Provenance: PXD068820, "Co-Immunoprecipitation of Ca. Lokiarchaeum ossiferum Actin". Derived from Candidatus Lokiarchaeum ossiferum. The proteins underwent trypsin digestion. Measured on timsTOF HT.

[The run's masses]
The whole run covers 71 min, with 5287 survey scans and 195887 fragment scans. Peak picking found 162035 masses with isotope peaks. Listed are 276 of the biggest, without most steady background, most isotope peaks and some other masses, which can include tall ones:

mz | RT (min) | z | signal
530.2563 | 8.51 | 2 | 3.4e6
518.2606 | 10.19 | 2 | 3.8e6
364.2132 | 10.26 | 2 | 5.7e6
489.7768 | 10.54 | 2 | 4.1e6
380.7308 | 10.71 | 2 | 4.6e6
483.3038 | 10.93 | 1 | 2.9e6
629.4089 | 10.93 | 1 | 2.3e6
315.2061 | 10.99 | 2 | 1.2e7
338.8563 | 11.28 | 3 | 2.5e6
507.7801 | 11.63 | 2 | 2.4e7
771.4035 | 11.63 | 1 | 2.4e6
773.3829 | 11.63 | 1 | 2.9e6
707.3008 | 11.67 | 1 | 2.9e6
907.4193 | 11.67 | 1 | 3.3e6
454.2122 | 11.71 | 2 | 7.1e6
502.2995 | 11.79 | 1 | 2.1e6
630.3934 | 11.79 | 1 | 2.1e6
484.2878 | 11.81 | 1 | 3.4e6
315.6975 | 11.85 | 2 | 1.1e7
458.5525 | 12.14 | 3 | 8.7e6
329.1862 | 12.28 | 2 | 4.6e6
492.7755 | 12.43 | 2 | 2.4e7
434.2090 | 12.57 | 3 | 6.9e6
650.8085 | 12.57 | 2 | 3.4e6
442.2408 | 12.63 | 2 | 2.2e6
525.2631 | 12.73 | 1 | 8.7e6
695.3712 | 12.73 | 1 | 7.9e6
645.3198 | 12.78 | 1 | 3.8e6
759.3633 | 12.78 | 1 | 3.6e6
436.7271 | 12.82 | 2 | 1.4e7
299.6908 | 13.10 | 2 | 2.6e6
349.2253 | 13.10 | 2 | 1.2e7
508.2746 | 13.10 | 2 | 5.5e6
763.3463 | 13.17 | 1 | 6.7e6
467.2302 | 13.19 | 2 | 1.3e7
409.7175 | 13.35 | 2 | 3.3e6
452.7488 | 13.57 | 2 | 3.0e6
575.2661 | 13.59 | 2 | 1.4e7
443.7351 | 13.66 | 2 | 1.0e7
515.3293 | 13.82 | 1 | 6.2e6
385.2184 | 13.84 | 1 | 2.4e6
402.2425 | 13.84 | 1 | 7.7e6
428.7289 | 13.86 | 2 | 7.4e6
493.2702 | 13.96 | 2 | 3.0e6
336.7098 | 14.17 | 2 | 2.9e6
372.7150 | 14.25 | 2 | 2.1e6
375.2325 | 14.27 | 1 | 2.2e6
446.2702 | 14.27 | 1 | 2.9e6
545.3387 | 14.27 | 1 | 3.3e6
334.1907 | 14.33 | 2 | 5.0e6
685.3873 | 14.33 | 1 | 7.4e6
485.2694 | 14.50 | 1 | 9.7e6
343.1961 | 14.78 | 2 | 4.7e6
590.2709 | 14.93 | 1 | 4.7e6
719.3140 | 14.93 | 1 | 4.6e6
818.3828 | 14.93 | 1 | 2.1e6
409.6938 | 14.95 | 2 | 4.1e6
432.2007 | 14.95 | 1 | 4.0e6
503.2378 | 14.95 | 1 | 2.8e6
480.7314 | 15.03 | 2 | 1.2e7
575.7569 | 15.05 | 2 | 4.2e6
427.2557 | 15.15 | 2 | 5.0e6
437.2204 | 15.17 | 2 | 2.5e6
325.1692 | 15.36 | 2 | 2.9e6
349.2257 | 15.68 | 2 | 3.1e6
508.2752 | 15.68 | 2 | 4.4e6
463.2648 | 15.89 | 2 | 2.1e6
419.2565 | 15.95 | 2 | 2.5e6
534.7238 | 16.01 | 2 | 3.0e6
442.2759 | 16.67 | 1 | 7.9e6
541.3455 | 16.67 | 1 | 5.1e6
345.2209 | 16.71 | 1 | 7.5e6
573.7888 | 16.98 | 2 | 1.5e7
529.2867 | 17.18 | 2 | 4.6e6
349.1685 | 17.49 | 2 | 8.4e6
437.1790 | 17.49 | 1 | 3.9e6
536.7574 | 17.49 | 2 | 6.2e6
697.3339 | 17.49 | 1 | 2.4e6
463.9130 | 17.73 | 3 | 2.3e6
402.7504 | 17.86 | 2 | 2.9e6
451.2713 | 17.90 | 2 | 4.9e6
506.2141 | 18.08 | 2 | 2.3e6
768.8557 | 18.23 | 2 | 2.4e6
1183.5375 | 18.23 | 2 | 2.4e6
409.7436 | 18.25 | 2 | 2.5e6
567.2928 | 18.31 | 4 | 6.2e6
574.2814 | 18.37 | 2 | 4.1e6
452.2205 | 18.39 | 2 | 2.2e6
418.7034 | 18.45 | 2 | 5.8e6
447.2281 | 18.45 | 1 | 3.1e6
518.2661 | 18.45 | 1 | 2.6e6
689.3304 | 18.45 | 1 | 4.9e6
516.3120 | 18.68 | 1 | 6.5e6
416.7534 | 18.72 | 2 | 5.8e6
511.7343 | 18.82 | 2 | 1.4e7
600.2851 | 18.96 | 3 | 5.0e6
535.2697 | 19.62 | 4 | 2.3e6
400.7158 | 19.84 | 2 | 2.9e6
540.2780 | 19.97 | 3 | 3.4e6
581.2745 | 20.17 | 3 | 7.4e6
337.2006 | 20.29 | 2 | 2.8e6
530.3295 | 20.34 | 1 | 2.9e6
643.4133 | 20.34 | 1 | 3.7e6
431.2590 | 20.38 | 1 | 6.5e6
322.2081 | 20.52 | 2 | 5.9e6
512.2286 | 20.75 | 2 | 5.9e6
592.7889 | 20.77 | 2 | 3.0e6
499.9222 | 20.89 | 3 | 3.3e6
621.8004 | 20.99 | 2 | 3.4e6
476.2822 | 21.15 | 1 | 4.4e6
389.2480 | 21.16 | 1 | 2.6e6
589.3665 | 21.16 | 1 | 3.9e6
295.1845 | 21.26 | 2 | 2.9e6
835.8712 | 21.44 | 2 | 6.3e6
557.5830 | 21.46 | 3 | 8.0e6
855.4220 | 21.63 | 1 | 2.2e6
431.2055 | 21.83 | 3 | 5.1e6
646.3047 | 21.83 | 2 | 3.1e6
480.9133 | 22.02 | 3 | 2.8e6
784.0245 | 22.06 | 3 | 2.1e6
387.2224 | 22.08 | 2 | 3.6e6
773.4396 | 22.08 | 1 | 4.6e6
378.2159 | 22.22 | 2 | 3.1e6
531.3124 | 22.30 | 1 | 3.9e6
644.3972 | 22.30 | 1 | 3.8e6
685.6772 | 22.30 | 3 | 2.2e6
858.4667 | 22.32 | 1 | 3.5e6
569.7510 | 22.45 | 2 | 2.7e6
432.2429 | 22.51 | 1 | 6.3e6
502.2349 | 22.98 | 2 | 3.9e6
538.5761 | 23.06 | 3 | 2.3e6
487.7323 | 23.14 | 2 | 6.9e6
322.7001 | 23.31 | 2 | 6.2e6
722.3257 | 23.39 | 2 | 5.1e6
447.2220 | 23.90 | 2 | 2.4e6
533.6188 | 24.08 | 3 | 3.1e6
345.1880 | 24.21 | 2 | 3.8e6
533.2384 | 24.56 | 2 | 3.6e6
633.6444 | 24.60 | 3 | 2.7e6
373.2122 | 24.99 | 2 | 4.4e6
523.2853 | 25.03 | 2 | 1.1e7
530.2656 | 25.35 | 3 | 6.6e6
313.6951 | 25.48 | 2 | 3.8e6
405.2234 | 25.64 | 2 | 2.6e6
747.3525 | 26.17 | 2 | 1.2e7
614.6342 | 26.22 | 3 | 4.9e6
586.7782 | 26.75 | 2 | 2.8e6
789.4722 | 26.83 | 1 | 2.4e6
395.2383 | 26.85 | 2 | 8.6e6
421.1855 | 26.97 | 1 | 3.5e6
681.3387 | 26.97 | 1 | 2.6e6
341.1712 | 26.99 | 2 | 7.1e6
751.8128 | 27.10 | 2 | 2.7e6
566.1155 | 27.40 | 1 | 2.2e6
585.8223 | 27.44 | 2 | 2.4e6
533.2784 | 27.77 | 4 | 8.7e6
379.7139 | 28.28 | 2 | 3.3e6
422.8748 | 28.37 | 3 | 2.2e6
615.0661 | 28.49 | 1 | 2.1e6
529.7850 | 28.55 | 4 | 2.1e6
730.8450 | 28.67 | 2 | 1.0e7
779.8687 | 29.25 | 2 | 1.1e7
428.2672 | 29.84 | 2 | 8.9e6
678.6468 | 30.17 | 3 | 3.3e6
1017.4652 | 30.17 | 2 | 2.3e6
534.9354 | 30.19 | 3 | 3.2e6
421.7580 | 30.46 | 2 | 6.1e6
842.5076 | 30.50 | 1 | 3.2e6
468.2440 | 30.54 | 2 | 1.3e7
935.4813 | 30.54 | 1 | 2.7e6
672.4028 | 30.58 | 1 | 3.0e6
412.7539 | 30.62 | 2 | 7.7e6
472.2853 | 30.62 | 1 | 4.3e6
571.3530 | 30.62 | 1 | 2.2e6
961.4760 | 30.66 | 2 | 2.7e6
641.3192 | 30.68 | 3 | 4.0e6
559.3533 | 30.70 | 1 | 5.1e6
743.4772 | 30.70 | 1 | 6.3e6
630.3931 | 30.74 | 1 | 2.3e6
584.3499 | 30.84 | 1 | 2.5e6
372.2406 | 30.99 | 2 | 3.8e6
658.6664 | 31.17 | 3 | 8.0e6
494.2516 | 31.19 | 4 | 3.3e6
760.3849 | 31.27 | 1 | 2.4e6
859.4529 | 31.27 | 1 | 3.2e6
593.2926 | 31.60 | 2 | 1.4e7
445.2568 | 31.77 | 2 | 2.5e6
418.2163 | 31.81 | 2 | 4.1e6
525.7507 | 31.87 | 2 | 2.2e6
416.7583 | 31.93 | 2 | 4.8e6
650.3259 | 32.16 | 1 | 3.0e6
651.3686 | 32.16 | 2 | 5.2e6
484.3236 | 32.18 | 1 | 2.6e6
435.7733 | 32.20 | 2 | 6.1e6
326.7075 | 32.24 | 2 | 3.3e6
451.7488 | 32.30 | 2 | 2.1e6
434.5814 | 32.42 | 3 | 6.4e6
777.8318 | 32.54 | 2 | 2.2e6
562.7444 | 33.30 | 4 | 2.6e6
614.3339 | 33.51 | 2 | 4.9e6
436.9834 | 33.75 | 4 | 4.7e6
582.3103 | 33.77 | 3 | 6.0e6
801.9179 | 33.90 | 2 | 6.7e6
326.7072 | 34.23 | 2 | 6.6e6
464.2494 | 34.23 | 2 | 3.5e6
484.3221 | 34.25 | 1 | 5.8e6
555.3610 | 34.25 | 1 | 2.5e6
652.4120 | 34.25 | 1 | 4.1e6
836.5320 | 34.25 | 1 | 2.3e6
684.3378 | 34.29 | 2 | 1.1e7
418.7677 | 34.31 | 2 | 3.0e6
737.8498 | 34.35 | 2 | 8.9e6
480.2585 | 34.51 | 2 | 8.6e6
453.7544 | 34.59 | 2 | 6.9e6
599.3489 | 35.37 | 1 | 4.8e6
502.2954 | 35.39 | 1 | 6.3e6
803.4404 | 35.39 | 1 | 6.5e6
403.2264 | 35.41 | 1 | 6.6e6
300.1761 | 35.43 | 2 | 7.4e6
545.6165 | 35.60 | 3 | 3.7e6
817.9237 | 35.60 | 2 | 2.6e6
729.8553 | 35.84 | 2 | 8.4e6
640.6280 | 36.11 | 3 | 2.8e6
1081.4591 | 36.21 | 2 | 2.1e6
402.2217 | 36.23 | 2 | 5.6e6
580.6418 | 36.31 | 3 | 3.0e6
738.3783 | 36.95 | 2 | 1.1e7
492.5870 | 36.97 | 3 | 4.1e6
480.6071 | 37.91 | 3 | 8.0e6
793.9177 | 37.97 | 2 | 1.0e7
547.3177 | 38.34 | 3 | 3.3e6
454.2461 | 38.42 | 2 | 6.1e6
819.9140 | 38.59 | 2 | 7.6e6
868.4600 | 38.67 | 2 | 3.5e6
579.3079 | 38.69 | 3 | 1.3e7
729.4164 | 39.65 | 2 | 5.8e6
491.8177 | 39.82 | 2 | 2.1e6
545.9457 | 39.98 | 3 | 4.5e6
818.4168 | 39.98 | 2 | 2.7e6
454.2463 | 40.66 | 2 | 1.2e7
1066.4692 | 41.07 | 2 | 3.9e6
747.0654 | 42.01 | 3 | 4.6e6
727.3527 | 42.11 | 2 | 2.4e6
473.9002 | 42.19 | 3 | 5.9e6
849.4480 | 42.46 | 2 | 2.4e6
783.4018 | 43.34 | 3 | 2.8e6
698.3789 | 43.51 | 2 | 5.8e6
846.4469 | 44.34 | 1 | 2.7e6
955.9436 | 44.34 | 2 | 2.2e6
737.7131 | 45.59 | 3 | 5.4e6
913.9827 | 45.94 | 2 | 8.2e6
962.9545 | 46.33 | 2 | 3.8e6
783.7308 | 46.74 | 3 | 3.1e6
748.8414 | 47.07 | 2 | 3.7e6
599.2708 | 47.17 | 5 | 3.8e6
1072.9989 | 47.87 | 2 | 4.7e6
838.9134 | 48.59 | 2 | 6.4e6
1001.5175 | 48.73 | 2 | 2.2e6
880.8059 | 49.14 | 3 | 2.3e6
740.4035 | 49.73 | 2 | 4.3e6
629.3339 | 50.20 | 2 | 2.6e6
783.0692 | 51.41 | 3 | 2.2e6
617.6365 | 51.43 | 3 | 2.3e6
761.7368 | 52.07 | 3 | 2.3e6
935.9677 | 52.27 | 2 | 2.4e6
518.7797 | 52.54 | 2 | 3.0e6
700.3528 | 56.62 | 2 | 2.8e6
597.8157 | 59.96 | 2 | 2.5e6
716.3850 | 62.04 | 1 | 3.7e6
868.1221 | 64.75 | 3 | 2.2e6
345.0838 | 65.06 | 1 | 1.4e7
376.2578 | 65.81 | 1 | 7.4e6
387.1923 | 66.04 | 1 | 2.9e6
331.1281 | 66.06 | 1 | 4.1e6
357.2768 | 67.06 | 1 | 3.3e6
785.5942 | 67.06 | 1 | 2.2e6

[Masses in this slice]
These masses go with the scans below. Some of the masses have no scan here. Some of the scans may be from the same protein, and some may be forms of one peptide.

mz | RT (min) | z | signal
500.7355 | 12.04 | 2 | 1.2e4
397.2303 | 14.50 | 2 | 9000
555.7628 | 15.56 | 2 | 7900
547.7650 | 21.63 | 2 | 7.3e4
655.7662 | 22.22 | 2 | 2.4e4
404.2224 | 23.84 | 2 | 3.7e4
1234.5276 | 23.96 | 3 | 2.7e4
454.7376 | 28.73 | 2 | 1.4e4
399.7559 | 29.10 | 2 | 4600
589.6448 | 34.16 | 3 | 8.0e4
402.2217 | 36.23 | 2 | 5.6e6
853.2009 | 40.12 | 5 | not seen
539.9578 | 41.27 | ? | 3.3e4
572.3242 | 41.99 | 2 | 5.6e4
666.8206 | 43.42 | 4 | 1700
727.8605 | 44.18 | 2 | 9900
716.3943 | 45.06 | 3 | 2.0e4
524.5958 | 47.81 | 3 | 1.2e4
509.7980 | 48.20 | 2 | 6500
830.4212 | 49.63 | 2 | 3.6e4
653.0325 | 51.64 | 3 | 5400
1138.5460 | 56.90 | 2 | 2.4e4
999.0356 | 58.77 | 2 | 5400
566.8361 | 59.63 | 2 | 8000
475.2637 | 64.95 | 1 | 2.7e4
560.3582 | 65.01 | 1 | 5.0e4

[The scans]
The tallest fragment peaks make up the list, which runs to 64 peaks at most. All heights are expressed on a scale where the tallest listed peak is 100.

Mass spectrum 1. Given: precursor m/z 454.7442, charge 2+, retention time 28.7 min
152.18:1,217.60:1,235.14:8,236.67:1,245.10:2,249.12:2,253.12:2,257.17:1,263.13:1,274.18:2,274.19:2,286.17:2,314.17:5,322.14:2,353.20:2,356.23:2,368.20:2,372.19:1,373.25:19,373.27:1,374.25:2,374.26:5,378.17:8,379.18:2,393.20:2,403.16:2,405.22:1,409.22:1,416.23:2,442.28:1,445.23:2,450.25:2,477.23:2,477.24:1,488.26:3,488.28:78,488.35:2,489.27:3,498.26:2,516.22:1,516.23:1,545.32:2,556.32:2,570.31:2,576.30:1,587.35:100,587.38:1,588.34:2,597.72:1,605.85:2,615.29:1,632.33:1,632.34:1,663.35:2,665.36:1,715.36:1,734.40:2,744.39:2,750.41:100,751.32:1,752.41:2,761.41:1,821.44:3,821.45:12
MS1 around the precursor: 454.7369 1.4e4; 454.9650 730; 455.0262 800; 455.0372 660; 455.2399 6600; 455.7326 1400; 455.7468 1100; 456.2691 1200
Annotation: 274.19 [y2 +VR], 373.25 [y3 +V], 488.28 [y4 +D], 587.35 [y5 +V], 750.41 [y6 +Y], 821.45 [y7 +A], 322.14 [b3 +SAY], 356.23 [y3-NH3], 570.31 [y5-NH3], 378.17 [internal YVD], 477.23 [internal YVDV]
Proposed peptide: SAYVDVVR
Estimated confidence: 0.99
Protein: Uncharacterized protein (NEF87_002646, A0ABY6HS70)

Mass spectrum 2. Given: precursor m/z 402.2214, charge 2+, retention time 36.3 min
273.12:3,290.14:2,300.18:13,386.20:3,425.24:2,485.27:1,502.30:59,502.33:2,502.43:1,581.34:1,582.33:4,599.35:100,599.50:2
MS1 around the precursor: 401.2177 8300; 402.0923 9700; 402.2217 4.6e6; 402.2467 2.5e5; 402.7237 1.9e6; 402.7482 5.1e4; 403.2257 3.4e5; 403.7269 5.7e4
Annotation: 502.30 [y5], 599.35 [y6 +P], 300.18 [y6++], 485.27 [y5-NH3], 582.33 [y6-NH3]
Proposed peptide: FGPAGINK
Estimated confidence: 0.85
Could also be: another sequence or form (0.15)
Protein: Uncharacterized protein (NEF87_000185, A0ABY6HK56)

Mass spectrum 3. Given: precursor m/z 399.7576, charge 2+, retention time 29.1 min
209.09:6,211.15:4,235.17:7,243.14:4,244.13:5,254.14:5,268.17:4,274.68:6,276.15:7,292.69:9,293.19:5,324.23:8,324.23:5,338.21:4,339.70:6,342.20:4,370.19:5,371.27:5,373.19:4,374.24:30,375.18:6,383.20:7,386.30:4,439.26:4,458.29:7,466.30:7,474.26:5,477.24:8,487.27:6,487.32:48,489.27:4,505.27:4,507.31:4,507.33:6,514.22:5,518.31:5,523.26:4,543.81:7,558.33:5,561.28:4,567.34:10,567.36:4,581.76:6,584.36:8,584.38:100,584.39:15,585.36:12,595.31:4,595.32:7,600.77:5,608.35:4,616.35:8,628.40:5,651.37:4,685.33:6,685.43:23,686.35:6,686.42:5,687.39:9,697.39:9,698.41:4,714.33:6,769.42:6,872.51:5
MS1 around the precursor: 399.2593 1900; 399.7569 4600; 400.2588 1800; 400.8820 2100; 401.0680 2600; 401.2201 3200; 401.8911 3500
Annotation: 374.24 [y3 +LNK], 487.32 [y4 +I], 584.38 [y5 +P], 292.69 [y5++], 685.43 [y6 +T], 243.14 [y2-H2O], 244.13 [y2-NH3], 567.34 [y5-NH3], 324.23 [internal PIL]
Proposed peptide: ITPILNK
Estimated confidence: 0.90
Protein: Metalloprotease TldD/E C-terminal domain-containing protein (NEF87_003203, A0ABY6HTS7)

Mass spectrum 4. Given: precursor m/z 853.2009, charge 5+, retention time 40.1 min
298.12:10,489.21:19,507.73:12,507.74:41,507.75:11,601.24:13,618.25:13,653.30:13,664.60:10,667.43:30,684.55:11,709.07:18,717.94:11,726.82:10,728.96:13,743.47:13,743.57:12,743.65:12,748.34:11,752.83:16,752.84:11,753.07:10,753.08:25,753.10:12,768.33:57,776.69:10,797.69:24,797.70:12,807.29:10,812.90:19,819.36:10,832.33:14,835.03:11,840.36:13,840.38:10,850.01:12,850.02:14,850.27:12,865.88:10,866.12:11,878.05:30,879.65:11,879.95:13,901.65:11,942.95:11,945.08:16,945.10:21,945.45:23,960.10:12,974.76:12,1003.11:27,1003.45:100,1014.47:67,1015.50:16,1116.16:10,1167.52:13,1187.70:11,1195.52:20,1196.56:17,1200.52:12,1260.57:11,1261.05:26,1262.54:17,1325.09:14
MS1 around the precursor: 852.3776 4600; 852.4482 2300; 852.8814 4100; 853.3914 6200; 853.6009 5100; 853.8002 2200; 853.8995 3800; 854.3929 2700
Annotation: none made
Proposed peptide: no reliable match

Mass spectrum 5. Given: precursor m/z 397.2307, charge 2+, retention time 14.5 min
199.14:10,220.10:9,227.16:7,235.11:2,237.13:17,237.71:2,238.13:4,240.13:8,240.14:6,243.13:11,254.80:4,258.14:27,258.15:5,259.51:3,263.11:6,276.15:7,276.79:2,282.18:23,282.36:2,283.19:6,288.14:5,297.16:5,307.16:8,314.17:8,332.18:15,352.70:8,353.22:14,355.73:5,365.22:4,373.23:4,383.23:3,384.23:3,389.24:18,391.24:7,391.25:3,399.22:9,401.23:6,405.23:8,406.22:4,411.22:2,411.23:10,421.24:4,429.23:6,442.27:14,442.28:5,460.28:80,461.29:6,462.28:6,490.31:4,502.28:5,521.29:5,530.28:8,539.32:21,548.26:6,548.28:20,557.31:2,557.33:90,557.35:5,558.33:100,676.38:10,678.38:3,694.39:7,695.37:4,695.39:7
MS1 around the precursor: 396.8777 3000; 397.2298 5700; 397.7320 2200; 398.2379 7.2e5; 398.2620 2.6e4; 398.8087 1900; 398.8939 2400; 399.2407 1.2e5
Annotation: 389.24 [y3 +LEK], 460.28 [y4 +A], 557.33 [y5 +P], 694.39 [y6 +H], 237.13 [b2 +VH], 405.23 [b4 +PA], 258.15 [y2-H2O], 442.27 [y4-H2O], 539.32 [y5-H2O], 676.38 [y6-H2O], 282.18 [internal PAL], 314.17 [internal ALE]
Proposed peptide: VHPALEK
Estimated confidence: 0.90
Protein: Uncharacterized protein (NEF87_004536, A0ABY6HXJ6)

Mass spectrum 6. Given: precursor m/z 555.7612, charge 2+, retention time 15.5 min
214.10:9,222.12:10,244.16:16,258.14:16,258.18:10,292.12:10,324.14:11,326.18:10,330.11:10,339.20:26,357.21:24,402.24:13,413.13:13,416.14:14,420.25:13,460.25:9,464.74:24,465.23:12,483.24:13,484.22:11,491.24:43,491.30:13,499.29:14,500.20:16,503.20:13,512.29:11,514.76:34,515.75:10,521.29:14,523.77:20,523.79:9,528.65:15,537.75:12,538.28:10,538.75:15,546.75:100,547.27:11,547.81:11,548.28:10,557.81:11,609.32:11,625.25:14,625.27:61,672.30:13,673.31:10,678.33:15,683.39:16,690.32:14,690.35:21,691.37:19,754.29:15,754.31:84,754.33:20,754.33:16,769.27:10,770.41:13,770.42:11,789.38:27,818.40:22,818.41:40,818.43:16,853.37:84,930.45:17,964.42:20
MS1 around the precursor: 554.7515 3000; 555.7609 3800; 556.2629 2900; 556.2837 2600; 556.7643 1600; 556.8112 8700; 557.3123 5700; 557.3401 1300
Annotation: 625.27 [y5], 754.31 [y6 +E], 853.37 [y7 +V], 491.24 [y8++ +K], 258.14 [b2 +EK], 357.21 [b3 +V], 964.42 [b8], 789.38 [y7-CH4SO], 339.20 [b3-H2O], 523.77 [prec-CH4SO++], 546.75 [prec-H2O++]
Proposed peptide: EKVEAMM(+15.99)EK
Estimated confidence: 0.50
Could also be: EKVEAM(+15.99)MEK (0.45)
Too few site-determining ions to place the modification firmly.
Protein: OsmC family peroxiredoxin (NEF87_001101, A0ABY6HMS8)

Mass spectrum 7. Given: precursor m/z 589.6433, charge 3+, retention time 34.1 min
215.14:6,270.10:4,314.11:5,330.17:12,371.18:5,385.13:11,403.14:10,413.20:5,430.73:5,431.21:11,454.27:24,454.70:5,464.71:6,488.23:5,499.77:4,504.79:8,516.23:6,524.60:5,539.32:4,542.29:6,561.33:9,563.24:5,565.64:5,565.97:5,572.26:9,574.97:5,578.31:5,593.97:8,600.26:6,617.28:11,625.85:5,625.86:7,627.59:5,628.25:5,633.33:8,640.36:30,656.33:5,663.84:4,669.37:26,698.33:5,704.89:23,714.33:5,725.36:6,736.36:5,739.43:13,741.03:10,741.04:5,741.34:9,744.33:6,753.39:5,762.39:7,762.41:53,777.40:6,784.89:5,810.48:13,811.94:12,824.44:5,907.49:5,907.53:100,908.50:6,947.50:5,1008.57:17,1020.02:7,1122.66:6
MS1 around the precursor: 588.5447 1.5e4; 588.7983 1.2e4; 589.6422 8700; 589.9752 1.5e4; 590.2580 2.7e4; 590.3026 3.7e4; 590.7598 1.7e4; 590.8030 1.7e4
Annotation: none made
Proposed peptide: unidentified

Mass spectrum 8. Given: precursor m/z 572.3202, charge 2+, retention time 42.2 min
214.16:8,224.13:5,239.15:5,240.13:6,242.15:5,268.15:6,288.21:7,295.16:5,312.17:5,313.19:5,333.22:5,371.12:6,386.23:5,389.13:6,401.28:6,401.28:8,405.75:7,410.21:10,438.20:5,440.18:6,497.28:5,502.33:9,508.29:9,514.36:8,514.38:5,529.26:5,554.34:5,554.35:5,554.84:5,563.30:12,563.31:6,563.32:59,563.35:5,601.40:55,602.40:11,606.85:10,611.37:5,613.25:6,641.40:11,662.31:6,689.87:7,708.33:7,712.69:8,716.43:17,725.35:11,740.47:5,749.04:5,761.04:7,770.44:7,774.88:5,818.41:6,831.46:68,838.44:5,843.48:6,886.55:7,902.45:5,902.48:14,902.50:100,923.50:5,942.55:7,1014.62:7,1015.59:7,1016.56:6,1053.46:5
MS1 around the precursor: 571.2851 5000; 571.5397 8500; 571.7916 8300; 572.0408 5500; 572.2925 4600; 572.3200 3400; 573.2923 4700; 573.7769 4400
Annotation: 401.28 [y3 +LIR], 514.38 [y4 +L], 601.40 [y5 +S], 716.43 [y6 +D], 831.46 [y7 +D], 902.50 [y8 +A], 1015.59 [y9 +L], 508.29 [y9++], 242.15 [b2 +QL], 313.19 [b3 +A], 410.21 [b4-H2O], 613.25 [b6-NH3], 725.35 [b7-H2O], 838.44 [b8-H2O], 214.16 [a2], 563.32 [prec-H2O++], 389.13 [internal ADDS]
Proposed peptide: QLADDSLLIR
Estimated confidence: 0.99
Protein: PhoU domain-containing protein (NEF87_002339, A0ABY6HU34)

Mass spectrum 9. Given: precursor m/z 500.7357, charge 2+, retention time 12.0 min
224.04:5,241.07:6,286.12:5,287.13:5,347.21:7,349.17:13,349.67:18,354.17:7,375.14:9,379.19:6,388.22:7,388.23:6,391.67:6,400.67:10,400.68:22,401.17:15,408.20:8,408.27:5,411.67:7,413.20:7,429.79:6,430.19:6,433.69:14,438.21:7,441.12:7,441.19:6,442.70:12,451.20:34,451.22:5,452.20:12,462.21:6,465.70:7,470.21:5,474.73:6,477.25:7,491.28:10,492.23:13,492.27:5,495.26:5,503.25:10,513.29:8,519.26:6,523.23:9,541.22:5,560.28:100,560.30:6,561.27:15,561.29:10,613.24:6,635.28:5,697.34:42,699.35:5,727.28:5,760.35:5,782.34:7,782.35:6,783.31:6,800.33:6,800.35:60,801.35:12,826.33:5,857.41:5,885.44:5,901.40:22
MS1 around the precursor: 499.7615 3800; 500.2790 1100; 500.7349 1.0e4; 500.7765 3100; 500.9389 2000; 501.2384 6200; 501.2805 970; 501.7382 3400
Annotation: none made
Proposed peptide: not identified

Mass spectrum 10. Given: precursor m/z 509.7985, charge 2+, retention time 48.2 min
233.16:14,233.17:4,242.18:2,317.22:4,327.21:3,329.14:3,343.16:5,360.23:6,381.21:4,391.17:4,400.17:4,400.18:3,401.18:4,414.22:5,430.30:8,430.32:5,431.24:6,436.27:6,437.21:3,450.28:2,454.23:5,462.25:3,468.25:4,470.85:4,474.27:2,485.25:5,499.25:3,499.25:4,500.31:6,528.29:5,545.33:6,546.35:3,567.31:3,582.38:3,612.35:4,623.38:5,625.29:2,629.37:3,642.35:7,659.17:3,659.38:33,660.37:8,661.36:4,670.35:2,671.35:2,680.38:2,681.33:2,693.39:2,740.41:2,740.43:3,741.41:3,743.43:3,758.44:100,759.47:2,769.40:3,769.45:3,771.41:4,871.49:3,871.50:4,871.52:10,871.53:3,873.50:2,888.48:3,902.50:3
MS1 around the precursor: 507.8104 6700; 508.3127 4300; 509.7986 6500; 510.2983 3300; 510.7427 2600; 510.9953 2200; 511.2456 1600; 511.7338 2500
Annotation: 317.22 [y3 +GLK], 430.30 [y4 +L], 545.33 [y5 +D], 659.38 [y6 +N], 758.44 [y7 +V], 871.52 [y8 +L], 436.27 [y8++], 360.23 [b3 +FLV], 474.27 [b4 +N], 242.18 [y2-H2O], 642.35 [y6-NH3], 740.43 [y7-H2O], 741.41 [y7-NH3], 233.16 [a2], 343.16 [internal NDL]
Proposed peptide: FLVNDLGLK
Estimated confidence: 0.99
Protein: SAMP-activating enzyme E1 (NEF87_002973, A0ABY6HT46)

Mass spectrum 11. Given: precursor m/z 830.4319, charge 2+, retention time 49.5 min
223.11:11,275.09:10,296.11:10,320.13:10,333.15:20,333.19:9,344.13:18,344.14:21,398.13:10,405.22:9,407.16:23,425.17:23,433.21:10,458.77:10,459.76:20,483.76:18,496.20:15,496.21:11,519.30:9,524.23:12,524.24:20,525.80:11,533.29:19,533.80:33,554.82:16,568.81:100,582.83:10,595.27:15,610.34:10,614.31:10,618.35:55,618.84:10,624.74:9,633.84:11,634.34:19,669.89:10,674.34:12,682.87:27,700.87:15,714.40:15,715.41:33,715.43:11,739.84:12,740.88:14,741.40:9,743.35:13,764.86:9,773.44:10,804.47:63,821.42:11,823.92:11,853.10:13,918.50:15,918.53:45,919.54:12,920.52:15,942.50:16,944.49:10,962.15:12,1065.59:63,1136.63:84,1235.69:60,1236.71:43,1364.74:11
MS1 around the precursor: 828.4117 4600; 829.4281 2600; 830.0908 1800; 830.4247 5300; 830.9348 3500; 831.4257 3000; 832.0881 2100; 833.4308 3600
Annotation: 425.17 [y3 +ENY], 524.24 [y4 +V], 595.27 [y5 +A], 804.47 [b9], 918.53 [b10 +N], 459.76 [b10++], 1065.59 [b11 +F], 533.29 [b11++], 1136.63 [b12 +A], 568.81 [b12++], 1235.69 [b13 +V], 618.35 [b13++], 1364.74 [b14 +E], 682.87 [b14++], 407.16 [y3-H2O], 821.42 [prec-H2O++], 333.15 [internal NFA]
Proposed peptide: AVVAHGGLVNFAVENY
Estimated confidence: 0.90
Protein: Methanogen homoaconitase small subunit (NEF87_003008, A0ABY6HT81)

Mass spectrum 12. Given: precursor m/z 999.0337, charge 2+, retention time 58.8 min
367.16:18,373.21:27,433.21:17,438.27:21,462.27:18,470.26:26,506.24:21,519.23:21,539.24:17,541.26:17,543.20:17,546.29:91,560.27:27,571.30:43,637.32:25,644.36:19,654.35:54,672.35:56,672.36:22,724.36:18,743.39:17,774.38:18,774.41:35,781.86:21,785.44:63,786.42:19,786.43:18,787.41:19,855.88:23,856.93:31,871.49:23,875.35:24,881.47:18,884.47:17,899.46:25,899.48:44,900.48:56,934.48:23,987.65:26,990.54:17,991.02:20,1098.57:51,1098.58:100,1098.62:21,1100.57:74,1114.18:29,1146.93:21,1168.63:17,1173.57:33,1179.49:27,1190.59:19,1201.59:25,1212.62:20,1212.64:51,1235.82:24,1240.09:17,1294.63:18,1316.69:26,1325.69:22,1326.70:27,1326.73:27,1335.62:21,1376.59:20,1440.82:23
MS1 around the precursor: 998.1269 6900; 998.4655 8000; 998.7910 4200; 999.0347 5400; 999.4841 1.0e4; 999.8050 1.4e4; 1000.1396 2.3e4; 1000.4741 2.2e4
Annotation: 433.21 [y3 +EER], 546.29 [y4 +I], 774.41 [y6 +DL], 1098.58 [y9 +PNL], 1212.62 [y10 +N], 1325.69 [y11 +L], 672.36 [b6], 785.44 [b7 +L], 899.48 [b8 +N], 541.26 [b5-H2O], 654.35 [b6-H2O], 881.47 [b8-H2O], 644.36 [a6], 871.49 [a8], 438.27 [internal ILNP], 470.26 [internal QIDI], 1326.70 [y11 isotope]
Proposed peptide: TTQIDILNPNLDLIEER
Estimated confidence: 0.90
Protein: Metalloprotease TldD/E C-terminal domain-containing protein (NEF87_003203, A0ABY6HTS7)

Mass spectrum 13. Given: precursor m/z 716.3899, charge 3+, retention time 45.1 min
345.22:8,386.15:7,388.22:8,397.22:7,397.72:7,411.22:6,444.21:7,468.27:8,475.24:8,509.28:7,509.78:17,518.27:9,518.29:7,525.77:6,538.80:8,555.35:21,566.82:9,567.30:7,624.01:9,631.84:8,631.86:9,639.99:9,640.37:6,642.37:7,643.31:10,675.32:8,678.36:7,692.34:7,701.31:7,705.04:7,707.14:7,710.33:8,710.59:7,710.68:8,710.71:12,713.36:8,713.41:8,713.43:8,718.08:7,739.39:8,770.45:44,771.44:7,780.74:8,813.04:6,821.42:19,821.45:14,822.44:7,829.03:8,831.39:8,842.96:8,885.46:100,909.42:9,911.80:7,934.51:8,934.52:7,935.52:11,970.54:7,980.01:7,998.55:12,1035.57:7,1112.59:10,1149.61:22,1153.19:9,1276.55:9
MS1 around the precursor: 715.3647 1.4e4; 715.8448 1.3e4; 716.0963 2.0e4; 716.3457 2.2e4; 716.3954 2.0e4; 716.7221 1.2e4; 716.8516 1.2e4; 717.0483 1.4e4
Annotation: 345.22 [y3 +TPK], 555.35 [y5 +PI], 713.41 [y7 +AS], 770.45 [y8 +G], 885.46 [y9 +N(+0.98)], 998.55 [y10 +I], 1112.59 [y11 +N], 821.42 [b7], 411.22 [b7++], 934.52 [b8 +I], 1035.57 [b9 +T], 518.29 [b9++], 1149.61 [b10 +N], 631.86 [b11++ +I], 509.28 [b9-H2O++], 710.71 [prec-NH3+++]
Proposed peptide: VLTHC(+57.02)PIITNIN(+0.98)GASPITPK
Estimated confidence: 0.90
Protein: OsmC family peroxiredoxin (NEF87_001101, A0ABY6HMS8)

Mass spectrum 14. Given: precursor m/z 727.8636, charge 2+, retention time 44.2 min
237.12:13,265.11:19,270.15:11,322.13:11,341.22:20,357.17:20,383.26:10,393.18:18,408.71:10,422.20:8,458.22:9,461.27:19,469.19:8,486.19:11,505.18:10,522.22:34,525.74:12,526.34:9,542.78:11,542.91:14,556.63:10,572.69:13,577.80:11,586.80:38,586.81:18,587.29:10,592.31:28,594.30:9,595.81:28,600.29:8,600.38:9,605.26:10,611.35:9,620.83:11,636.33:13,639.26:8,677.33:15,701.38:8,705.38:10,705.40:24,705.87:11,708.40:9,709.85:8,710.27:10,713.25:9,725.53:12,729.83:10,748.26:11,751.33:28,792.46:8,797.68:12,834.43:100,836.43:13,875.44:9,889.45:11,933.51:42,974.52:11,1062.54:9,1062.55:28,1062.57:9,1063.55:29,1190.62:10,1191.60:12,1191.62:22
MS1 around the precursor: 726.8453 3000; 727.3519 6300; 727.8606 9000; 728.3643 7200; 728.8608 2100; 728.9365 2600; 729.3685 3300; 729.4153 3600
Annotation: 461.27 [y5], 592.31 [y6 +M], 705.40 [y7 +I], 834.43 [y8 +E], 933.51 [y9 +V], 1062.55 [y10 +E], 1190.62 [y11 +Q], 595.81 [y11++], 677.33 [y12++ +Y], 265.11 [b2 +TY], 393.18 [b3 +Q], 522.22 [b4 +E], 408.71 [y8-H2O++], 586.80 [y11-H2O++], 587.29 [y11-NH3++], 357.17 [internal QEV]
Proposed peptide: TYQEVEIMGSLGK
Estimated confidence: 0.99
Protein: Gfo/Idh/MocA family oxidoreductase (NEF87_003807, A0ABY6HVH4)

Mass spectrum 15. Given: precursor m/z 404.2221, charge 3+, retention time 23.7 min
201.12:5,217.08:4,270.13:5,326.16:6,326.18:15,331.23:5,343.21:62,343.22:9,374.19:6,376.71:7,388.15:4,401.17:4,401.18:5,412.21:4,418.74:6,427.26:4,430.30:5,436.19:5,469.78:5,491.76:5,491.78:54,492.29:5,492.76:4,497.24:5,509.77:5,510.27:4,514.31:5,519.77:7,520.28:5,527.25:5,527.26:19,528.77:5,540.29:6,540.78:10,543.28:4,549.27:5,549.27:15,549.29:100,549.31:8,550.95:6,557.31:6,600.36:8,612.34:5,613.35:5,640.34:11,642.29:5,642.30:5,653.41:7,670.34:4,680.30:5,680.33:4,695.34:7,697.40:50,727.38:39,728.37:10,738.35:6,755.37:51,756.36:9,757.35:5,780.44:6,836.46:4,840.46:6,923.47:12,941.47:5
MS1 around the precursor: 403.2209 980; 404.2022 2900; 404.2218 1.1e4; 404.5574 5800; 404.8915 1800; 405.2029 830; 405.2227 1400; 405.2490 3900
Annotation: none made
Proposed peptide: no reliable match

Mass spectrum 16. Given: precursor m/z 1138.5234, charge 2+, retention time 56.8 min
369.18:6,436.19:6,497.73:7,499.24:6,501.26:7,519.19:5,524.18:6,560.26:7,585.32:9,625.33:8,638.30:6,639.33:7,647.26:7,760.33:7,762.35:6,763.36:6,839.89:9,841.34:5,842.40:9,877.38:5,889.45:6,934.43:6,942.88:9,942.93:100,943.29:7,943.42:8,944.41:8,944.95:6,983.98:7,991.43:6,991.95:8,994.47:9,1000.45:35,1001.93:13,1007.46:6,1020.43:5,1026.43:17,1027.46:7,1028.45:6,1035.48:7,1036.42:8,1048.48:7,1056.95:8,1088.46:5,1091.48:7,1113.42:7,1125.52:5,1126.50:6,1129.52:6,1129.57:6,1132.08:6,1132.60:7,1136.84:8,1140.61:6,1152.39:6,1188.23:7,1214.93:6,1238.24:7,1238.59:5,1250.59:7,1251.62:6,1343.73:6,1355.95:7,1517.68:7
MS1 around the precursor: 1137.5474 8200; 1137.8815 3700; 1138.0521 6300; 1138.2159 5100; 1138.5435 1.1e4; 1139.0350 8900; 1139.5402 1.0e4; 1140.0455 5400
Annotation: 638.30 [y5], 1026.43 [y9], 1125.52 [y10 +V], 1238.59 [y11 +L], 942.93 [y17++], 1000.45 [y18++ +D], 1250.59 [b11], 934.43 [y17-NH3++], 991.43 [y18-H2O++], 991.95 [y18-NH3++], 1048.48 [y19-NH3++], 1020.43 [b9-H2O], 1129.52 [prec-H2O++], 369.18 [internal PGDV]
Proposed peptide: YLDPGDVDYLVDASDNFETK
Estimated confidence: 0.90
Protein: SAMP-activating enzyme E1 (NEF87_002973, A0ABY6HT46)

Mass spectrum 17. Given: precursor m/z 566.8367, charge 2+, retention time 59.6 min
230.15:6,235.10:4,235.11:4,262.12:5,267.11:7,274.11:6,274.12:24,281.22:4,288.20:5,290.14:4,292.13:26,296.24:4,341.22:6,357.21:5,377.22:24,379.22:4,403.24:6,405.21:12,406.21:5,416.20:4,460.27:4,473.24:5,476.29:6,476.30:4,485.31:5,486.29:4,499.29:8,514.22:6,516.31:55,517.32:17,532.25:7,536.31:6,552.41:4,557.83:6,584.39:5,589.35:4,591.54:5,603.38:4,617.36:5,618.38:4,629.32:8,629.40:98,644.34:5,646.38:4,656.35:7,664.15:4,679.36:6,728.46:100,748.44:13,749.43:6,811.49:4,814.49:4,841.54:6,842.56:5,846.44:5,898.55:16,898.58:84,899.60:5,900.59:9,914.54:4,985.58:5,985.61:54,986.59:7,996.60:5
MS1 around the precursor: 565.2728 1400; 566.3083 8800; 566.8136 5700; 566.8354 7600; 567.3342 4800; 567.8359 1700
Annotation: 290.14 [y2 +DR], 516.31 [y4 +LL], 629.40 [y5 +L], 728.46 [y6 +V], 841.54 [y7 +L], 898.58 [y8 +G], 985.61 [y9 +S], 235.11 [b2 +FS], 292.13 [b3 +G], 405.21 [b4 +L], 617.36 [b6 +VL], 499.29 [y4-NH3], 274.12 [b3-H2O], 377.22 [a4], 557.83 [prec-H2O++], 357.21 [internal SGLV]
Proposed peptide: FSGLVLLLDR
Estimated confidence: 0.99
Protein: Methanogen homoaconitase small subunit (NEF87_003008, A0ABY6HT81)

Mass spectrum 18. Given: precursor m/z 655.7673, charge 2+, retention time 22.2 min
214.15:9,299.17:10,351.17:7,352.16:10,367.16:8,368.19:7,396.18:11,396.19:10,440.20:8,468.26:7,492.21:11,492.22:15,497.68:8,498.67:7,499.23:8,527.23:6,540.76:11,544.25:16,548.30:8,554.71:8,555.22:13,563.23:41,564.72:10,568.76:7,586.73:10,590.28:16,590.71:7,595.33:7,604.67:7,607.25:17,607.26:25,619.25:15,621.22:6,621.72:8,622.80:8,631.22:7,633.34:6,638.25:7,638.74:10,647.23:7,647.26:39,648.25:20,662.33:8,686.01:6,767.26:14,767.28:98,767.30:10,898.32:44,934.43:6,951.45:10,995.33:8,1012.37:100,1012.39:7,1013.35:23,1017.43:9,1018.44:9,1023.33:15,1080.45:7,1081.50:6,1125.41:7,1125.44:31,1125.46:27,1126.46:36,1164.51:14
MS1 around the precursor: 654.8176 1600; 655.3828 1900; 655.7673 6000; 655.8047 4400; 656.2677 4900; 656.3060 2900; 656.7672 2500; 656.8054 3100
Annotation: 492.22 [y5], 607.25 [y6 +D], 767.28 [y7 +C(+57.02)], 898.32 [y8 +M], 1012.37 [y9 +N], 1125.44 [y10 +L], 563.23 [y10++], 299.17 [b3 +GQL], 544.25 [b5 +NM], 995.33 [y9-NH3], 497.68 [y9-H2O++], 554.71 [y10-NH3++], 396.19 [b4-NH3], 527.23 [b5-NH3], 647.26 [prec-NH3++]
Proposed peptide: GQLNMC(+57.02)DGC(+57.02)GAK
Estimated confidence: 0.99
Protein: Uncharacterized protein (NEF87_004536, A0ABY6HXJ6)

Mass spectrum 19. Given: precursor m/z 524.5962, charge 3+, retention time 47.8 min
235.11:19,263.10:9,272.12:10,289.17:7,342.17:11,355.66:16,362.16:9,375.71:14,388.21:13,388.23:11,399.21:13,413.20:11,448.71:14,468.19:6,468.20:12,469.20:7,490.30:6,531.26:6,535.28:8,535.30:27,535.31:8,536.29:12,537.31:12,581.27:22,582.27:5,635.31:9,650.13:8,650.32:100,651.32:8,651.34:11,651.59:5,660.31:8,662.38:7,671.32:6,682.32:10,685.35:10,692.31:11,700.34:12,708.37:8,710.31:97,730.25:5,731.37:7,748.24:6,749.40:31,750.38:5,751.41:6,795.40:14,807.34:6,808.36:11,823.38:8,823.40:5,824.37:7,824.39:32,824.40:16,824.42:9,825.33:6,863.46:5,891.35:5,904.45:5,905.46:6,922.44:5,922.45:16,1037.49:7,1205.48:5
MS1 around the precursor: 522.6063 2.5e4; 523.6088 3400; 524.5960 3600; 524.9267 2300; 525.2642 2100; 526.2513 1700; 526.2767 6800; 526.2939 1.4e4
Annotation: 388.23 [y3 +VNR], 535.30 [y4 +F], 650.32 [y5 +D], 749.40 [y6 +V], 685.35 [y11++], 468.19 [b4], 581.27 [b5 +L], 710.31 [b6 +E], 355.66 [b6++], 823.40 [b7 +I], 922.45 [b8 +V], 1037.49 [b9 +D], 731.37 [y6-H2O], 692.31 [b6-H2O], 904.45 [b8-H2O], 682.32 [a6], 795.40 [a7], 263.10 [internal DF]
Proposed peptide: DSHQLEIVDFVNR
Estimated confidence: 0.99
Protein: Gfo/Idh/MocA family oxidoreductase (NEF87_003807, A0ABY6HVH4)

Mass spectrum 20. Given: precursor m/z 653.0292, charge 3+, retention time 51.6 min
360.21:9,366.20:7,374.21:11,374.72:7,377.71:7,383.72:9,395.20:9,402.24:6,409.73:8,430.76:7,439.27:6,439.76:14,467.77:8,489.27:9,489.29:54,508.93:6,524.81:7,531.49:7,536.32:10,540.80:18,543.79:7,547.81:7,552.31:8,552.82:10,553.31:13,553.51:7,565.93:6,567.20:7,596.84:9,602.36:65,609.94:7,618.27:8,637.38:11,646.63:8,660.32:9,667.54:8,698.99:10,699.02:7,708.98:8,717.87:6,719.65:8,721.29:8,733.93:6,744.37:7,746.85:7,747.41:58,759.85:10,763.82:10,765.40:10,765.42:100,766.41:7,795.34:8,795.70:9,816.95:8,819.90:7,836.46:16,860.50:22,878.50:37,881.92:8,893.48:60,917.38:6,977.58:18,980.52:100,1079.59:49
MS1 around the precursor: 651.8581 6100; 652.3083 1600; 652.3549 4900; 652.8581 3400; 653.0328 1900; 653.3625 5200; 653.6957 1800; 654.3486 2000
Annotation: 602.36 [y5], 836.46 [y7 +AY], 893.48 [y8 +G], 980.52 [y9 +S], 1079.59 [y10 +V], 536.32 [b5], 765.42 [b7 +QT], 878.50 [b8 +I], 439.76 [b8++], 977.58 [b9 +V], 596.84 [b12++ +SGA], 409.73 [y7-H2O++], 747.41 [b7-H2O], 374.21 [b7-H2O++], 860.50 [b8-H2O], 552.31 [b11-H2O++], 552.82 [b11-H2O++ isotope], 553.31 [b11-H2O++ 2nd isotope]
Proposed peptide: IAHTIQTIVSGAYLSNLR
Estimated confidence: 0.99
Protein: Gfo/Idh/MocA family oxidoreductase (NEF87_003807, A0ABY6HVH4)

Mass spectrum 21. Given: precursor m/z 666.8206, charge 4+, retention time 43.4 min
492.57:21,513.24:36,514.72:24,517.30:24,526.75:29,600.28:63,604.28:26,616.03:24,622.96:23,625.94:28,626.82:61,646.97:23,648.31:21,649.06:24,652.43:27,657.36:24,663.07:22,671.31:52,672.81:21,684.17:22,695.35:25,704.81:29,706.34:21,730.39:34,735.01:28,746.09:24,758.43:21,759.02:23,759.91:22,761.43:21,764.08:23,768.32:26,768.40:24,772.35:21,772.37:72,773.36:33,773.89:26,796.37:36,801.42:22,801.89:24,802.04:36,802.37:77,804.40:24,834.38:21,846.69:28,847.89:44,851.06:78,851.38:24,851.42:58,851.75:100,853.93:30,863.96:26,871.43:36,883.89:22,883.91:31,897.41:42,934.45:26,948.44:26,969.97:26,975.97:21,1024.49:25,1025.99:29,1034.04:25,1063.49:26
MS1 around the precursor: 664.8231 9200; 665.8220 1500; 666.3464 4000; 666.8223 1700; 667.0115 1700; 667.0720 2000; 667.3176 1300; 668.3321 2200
Annotation: 600.28 [y4], 671.31 [y5 +A], 772.35 [y6 +T], 871.43 [y7 +V], 626.82 [y11++], 695.35 [y12++ +H], 1025.99 [y18++], 759.02 [y20+++ +SH], 802.04 [y21+++ +E], 851.06 [y22+++ +F], 1063.49 [b9], 847.89 [b15++], 897.41 [b16++ +V], 1024.49 [b19-NH3++], 802.37 [y21+++ isotope]
Proposed peptide: IFESHSQAYPDHPNAVVTAFYDR
Estimated confidence: 0.99
Protein: Gfo/Idh/MocA family oxidoreductase (NEF87_003807, A0ABY6HVH4)

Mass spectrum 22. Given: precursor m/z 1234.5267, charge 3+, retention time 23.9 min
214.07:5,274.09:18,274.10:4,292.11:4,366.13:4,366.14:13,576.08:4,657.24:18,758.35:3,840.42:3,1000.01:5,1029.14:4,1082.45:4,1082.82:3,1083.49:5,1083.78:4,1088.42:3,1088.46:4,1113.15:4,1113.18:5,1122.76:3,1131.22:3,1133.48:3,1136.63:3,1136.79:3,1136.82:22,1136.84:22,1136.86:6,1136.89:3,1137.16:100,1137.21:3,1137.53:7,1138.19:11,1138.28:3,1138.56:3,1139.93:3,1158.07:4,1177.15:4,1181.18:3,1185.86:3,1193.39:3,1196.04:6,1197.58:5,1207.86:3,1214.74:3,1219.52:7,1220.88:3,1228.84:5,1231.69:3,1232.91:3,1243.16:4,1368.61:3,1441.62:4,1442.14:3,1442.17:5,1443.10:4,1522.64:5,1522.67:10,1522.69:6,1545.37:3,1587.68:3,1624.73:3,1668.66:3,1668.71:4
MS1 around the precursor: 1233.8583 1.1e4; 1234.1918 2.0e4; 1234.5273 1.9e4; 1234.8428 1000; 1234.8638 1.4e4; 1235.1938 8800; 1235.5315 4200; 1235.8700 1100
Annotation: none made
Proposed peptide: unidentified

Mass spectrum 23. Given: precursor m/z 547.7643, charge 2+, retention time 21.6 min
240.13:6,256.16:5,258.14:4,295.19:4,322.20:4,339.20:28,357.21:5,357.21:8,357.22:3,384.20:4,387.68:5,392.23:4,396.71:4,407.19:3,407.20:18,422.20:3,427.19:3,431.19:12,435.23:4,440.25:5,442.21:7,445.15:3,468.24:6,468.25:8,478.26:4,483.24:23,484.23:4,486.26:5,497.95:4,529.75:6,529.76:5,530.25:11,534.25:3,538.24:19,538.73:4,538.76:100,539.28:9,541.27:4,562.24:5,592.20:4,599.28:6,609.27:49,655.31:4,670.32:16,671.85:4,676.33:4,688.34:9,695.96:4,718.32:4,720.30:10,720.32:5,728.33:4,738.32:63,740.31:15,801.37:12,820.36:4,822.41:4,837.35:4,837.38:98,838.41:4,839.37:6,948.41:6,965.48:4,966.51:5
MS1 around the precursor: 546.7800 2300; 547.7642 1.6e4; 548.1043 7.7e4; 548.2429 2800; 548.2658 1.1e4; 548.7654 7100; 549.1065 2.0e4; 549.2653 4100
Annotation: 407.20 [y3 +MEK], 538.24 [y4 +M], 609.27 [y5 +A], 738.32 [y6 +E], 837.38 [y7 +V], 965.48 [y8 +K], 483.24 [y8++], 357.21 [b3 +EKV], 486.26 [b4 +E], 688.34 [b6 +AM], 948.41 [b8 +ME], 720.30 [y6-H2O], 820.36 [y7-NH3], 240.13 [b2-H2O], 339.20 [b3-H2O], 468.24 [b4-H2O], 539.28 [b5-H2O], 670.32 [b6-H2O], 801.37 [b7-H2O], 538.76 [prec-H2O++], 431.19 [internal VEAM]
Proposed peptide: EKVEAMMEK
Estimated confidence: 0.99
Protein: OsmC family peroxiredoxin (NEF87_001101, A0ABY6HMS8)

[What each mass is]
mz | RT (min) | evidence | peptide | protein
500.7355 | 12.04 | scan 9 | no label | -
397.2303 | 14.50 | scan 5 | VHPALEK | Uncharacterized protein (A0ABY6HXJ6)
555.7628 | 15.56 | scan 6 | EKVEAMM(+15.99)EK (site uncertain) | OsmC family peroxiredoxin (A0ABY6HMS8)
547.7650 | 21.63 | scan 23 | EKVEAMMEK | OsmC family peroxiredoxin (A0ABY6HMS8)
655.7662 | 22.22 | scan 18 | GQLNMC(+57.02)DGC(+57.02)GAK | Uncharacterized protein (A0ABY6HXJ6)
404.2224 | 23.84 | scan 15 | no label | -
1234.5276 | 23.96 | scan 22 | no label | -
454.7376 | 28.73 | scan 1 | SAYVDVVR | Uncharacterized protein (A0ABY6HS70)
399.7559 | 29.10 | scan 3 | ITPILNK | Metalloprotease TldD/E C-terminal domain-containing protein (A0ABY6HTS7)
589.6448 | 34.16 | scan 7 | no label | -
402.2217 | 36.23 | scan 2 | FGPAGINK | Uncharacterized protein (A0ABY6HK56)
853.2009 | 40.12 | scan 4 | no label | -
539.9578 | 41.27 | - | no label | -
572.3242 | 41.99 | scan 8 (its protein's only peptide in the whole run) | QLADDSLLIR | PhoU domain-containing protein (A0ABY6HU34) (rests on one peptide)
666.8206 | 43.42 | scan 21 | IFESHSQAYPDHPNAVVTAFYDR | Gfo/Idh/MocA family oxidoreductase (A0ABY6HVH4)
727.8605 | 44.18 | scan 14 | TYQEVEIMGSLGK | Gfo/Idh/MocA family oxidoreductase (A0ABY6HVH4)
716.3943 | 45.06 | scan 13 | VLTHC(+57.02)PIITNIN(+0.98)GASPITPK | OsmC family peroxiredoxin (A0ABY6HMS8)
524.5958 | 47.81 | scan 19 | DSHQLEIVDFVNR | Gfo/Idh/MocA family oxidoreductase (A0ABY6HVH4)
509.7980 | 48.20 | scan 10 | FLVNDLGLK | SAMP-activating enzyme E1 (A0ABY6HT46)
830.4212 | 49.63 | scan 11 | AVVAHGGLVNFAVENY | Methanogen homoaconitase small subunit (A0ABY6HT81)
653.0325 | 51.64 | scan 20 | IAHTIQTIVSGAYLSNLR | Gfo/Idh/MocA family oxidoreductase (A0ABY6HVH4)
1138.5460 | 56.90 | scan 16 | YLDPGDVDYLVDASDNFETK | SAMP-activating enzyme E1 (A0ABY6HT46)
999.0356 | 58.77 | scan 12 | TTQIDILNPNLDLIEER | Metalloprotease TldD/E C-terminal domain-containing protein (A0ABY6HTS7)
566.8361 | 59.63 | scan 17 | FSGLVLLLDR | Methanogen homoaconitase small subunit (A0ABY6HT81)
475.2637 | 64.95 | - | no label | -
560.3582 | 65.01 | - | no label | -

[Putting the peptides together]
- Scans 3 and 12: 2 peptides of Metalloprotease TldD/E C-terminal domain-containing protein (NEF87_003203, A0ABY6HTS7). These scans cover residues 63-79 and 297-303 of its 457 residues.
- Scans 5 and 18: 2 peptides of Uncharacterized protein (NEF87_004536, A0ABY6HXJ6). These scans cover residues 32-43 and 57-63 of its 89 residues.
- Scans 6, 13 and 23: 2 peptides of OsmC family peroxiredoxin (NEF87_001101, A0ABY6HMS8). These scans cover residues 136-164 of its 171 residues.
- Scans 10 and 16: 2 peptides of SAMP-activating enzyme E1 (NEF87_002973, A0ABY6HT46). These scans cover residues 118-146 of its 248 residues.
- Scans 11 and 17: 2 peptides of Methanogen homoaconitase small subunit (NEF87_003008, A0ABY6HT81). These scans cover residues 5-14 and 162-177 of its 177 residues.
- Scans 14, 19, 20 and 21: 4 peptides of Gfo/Idh/MocA family oxidoreductase (NEF87_003807, A0ABY6HVH4). These scans cover residues 17-39, 299-311, 344-356 and 369-386 of its 443 residues.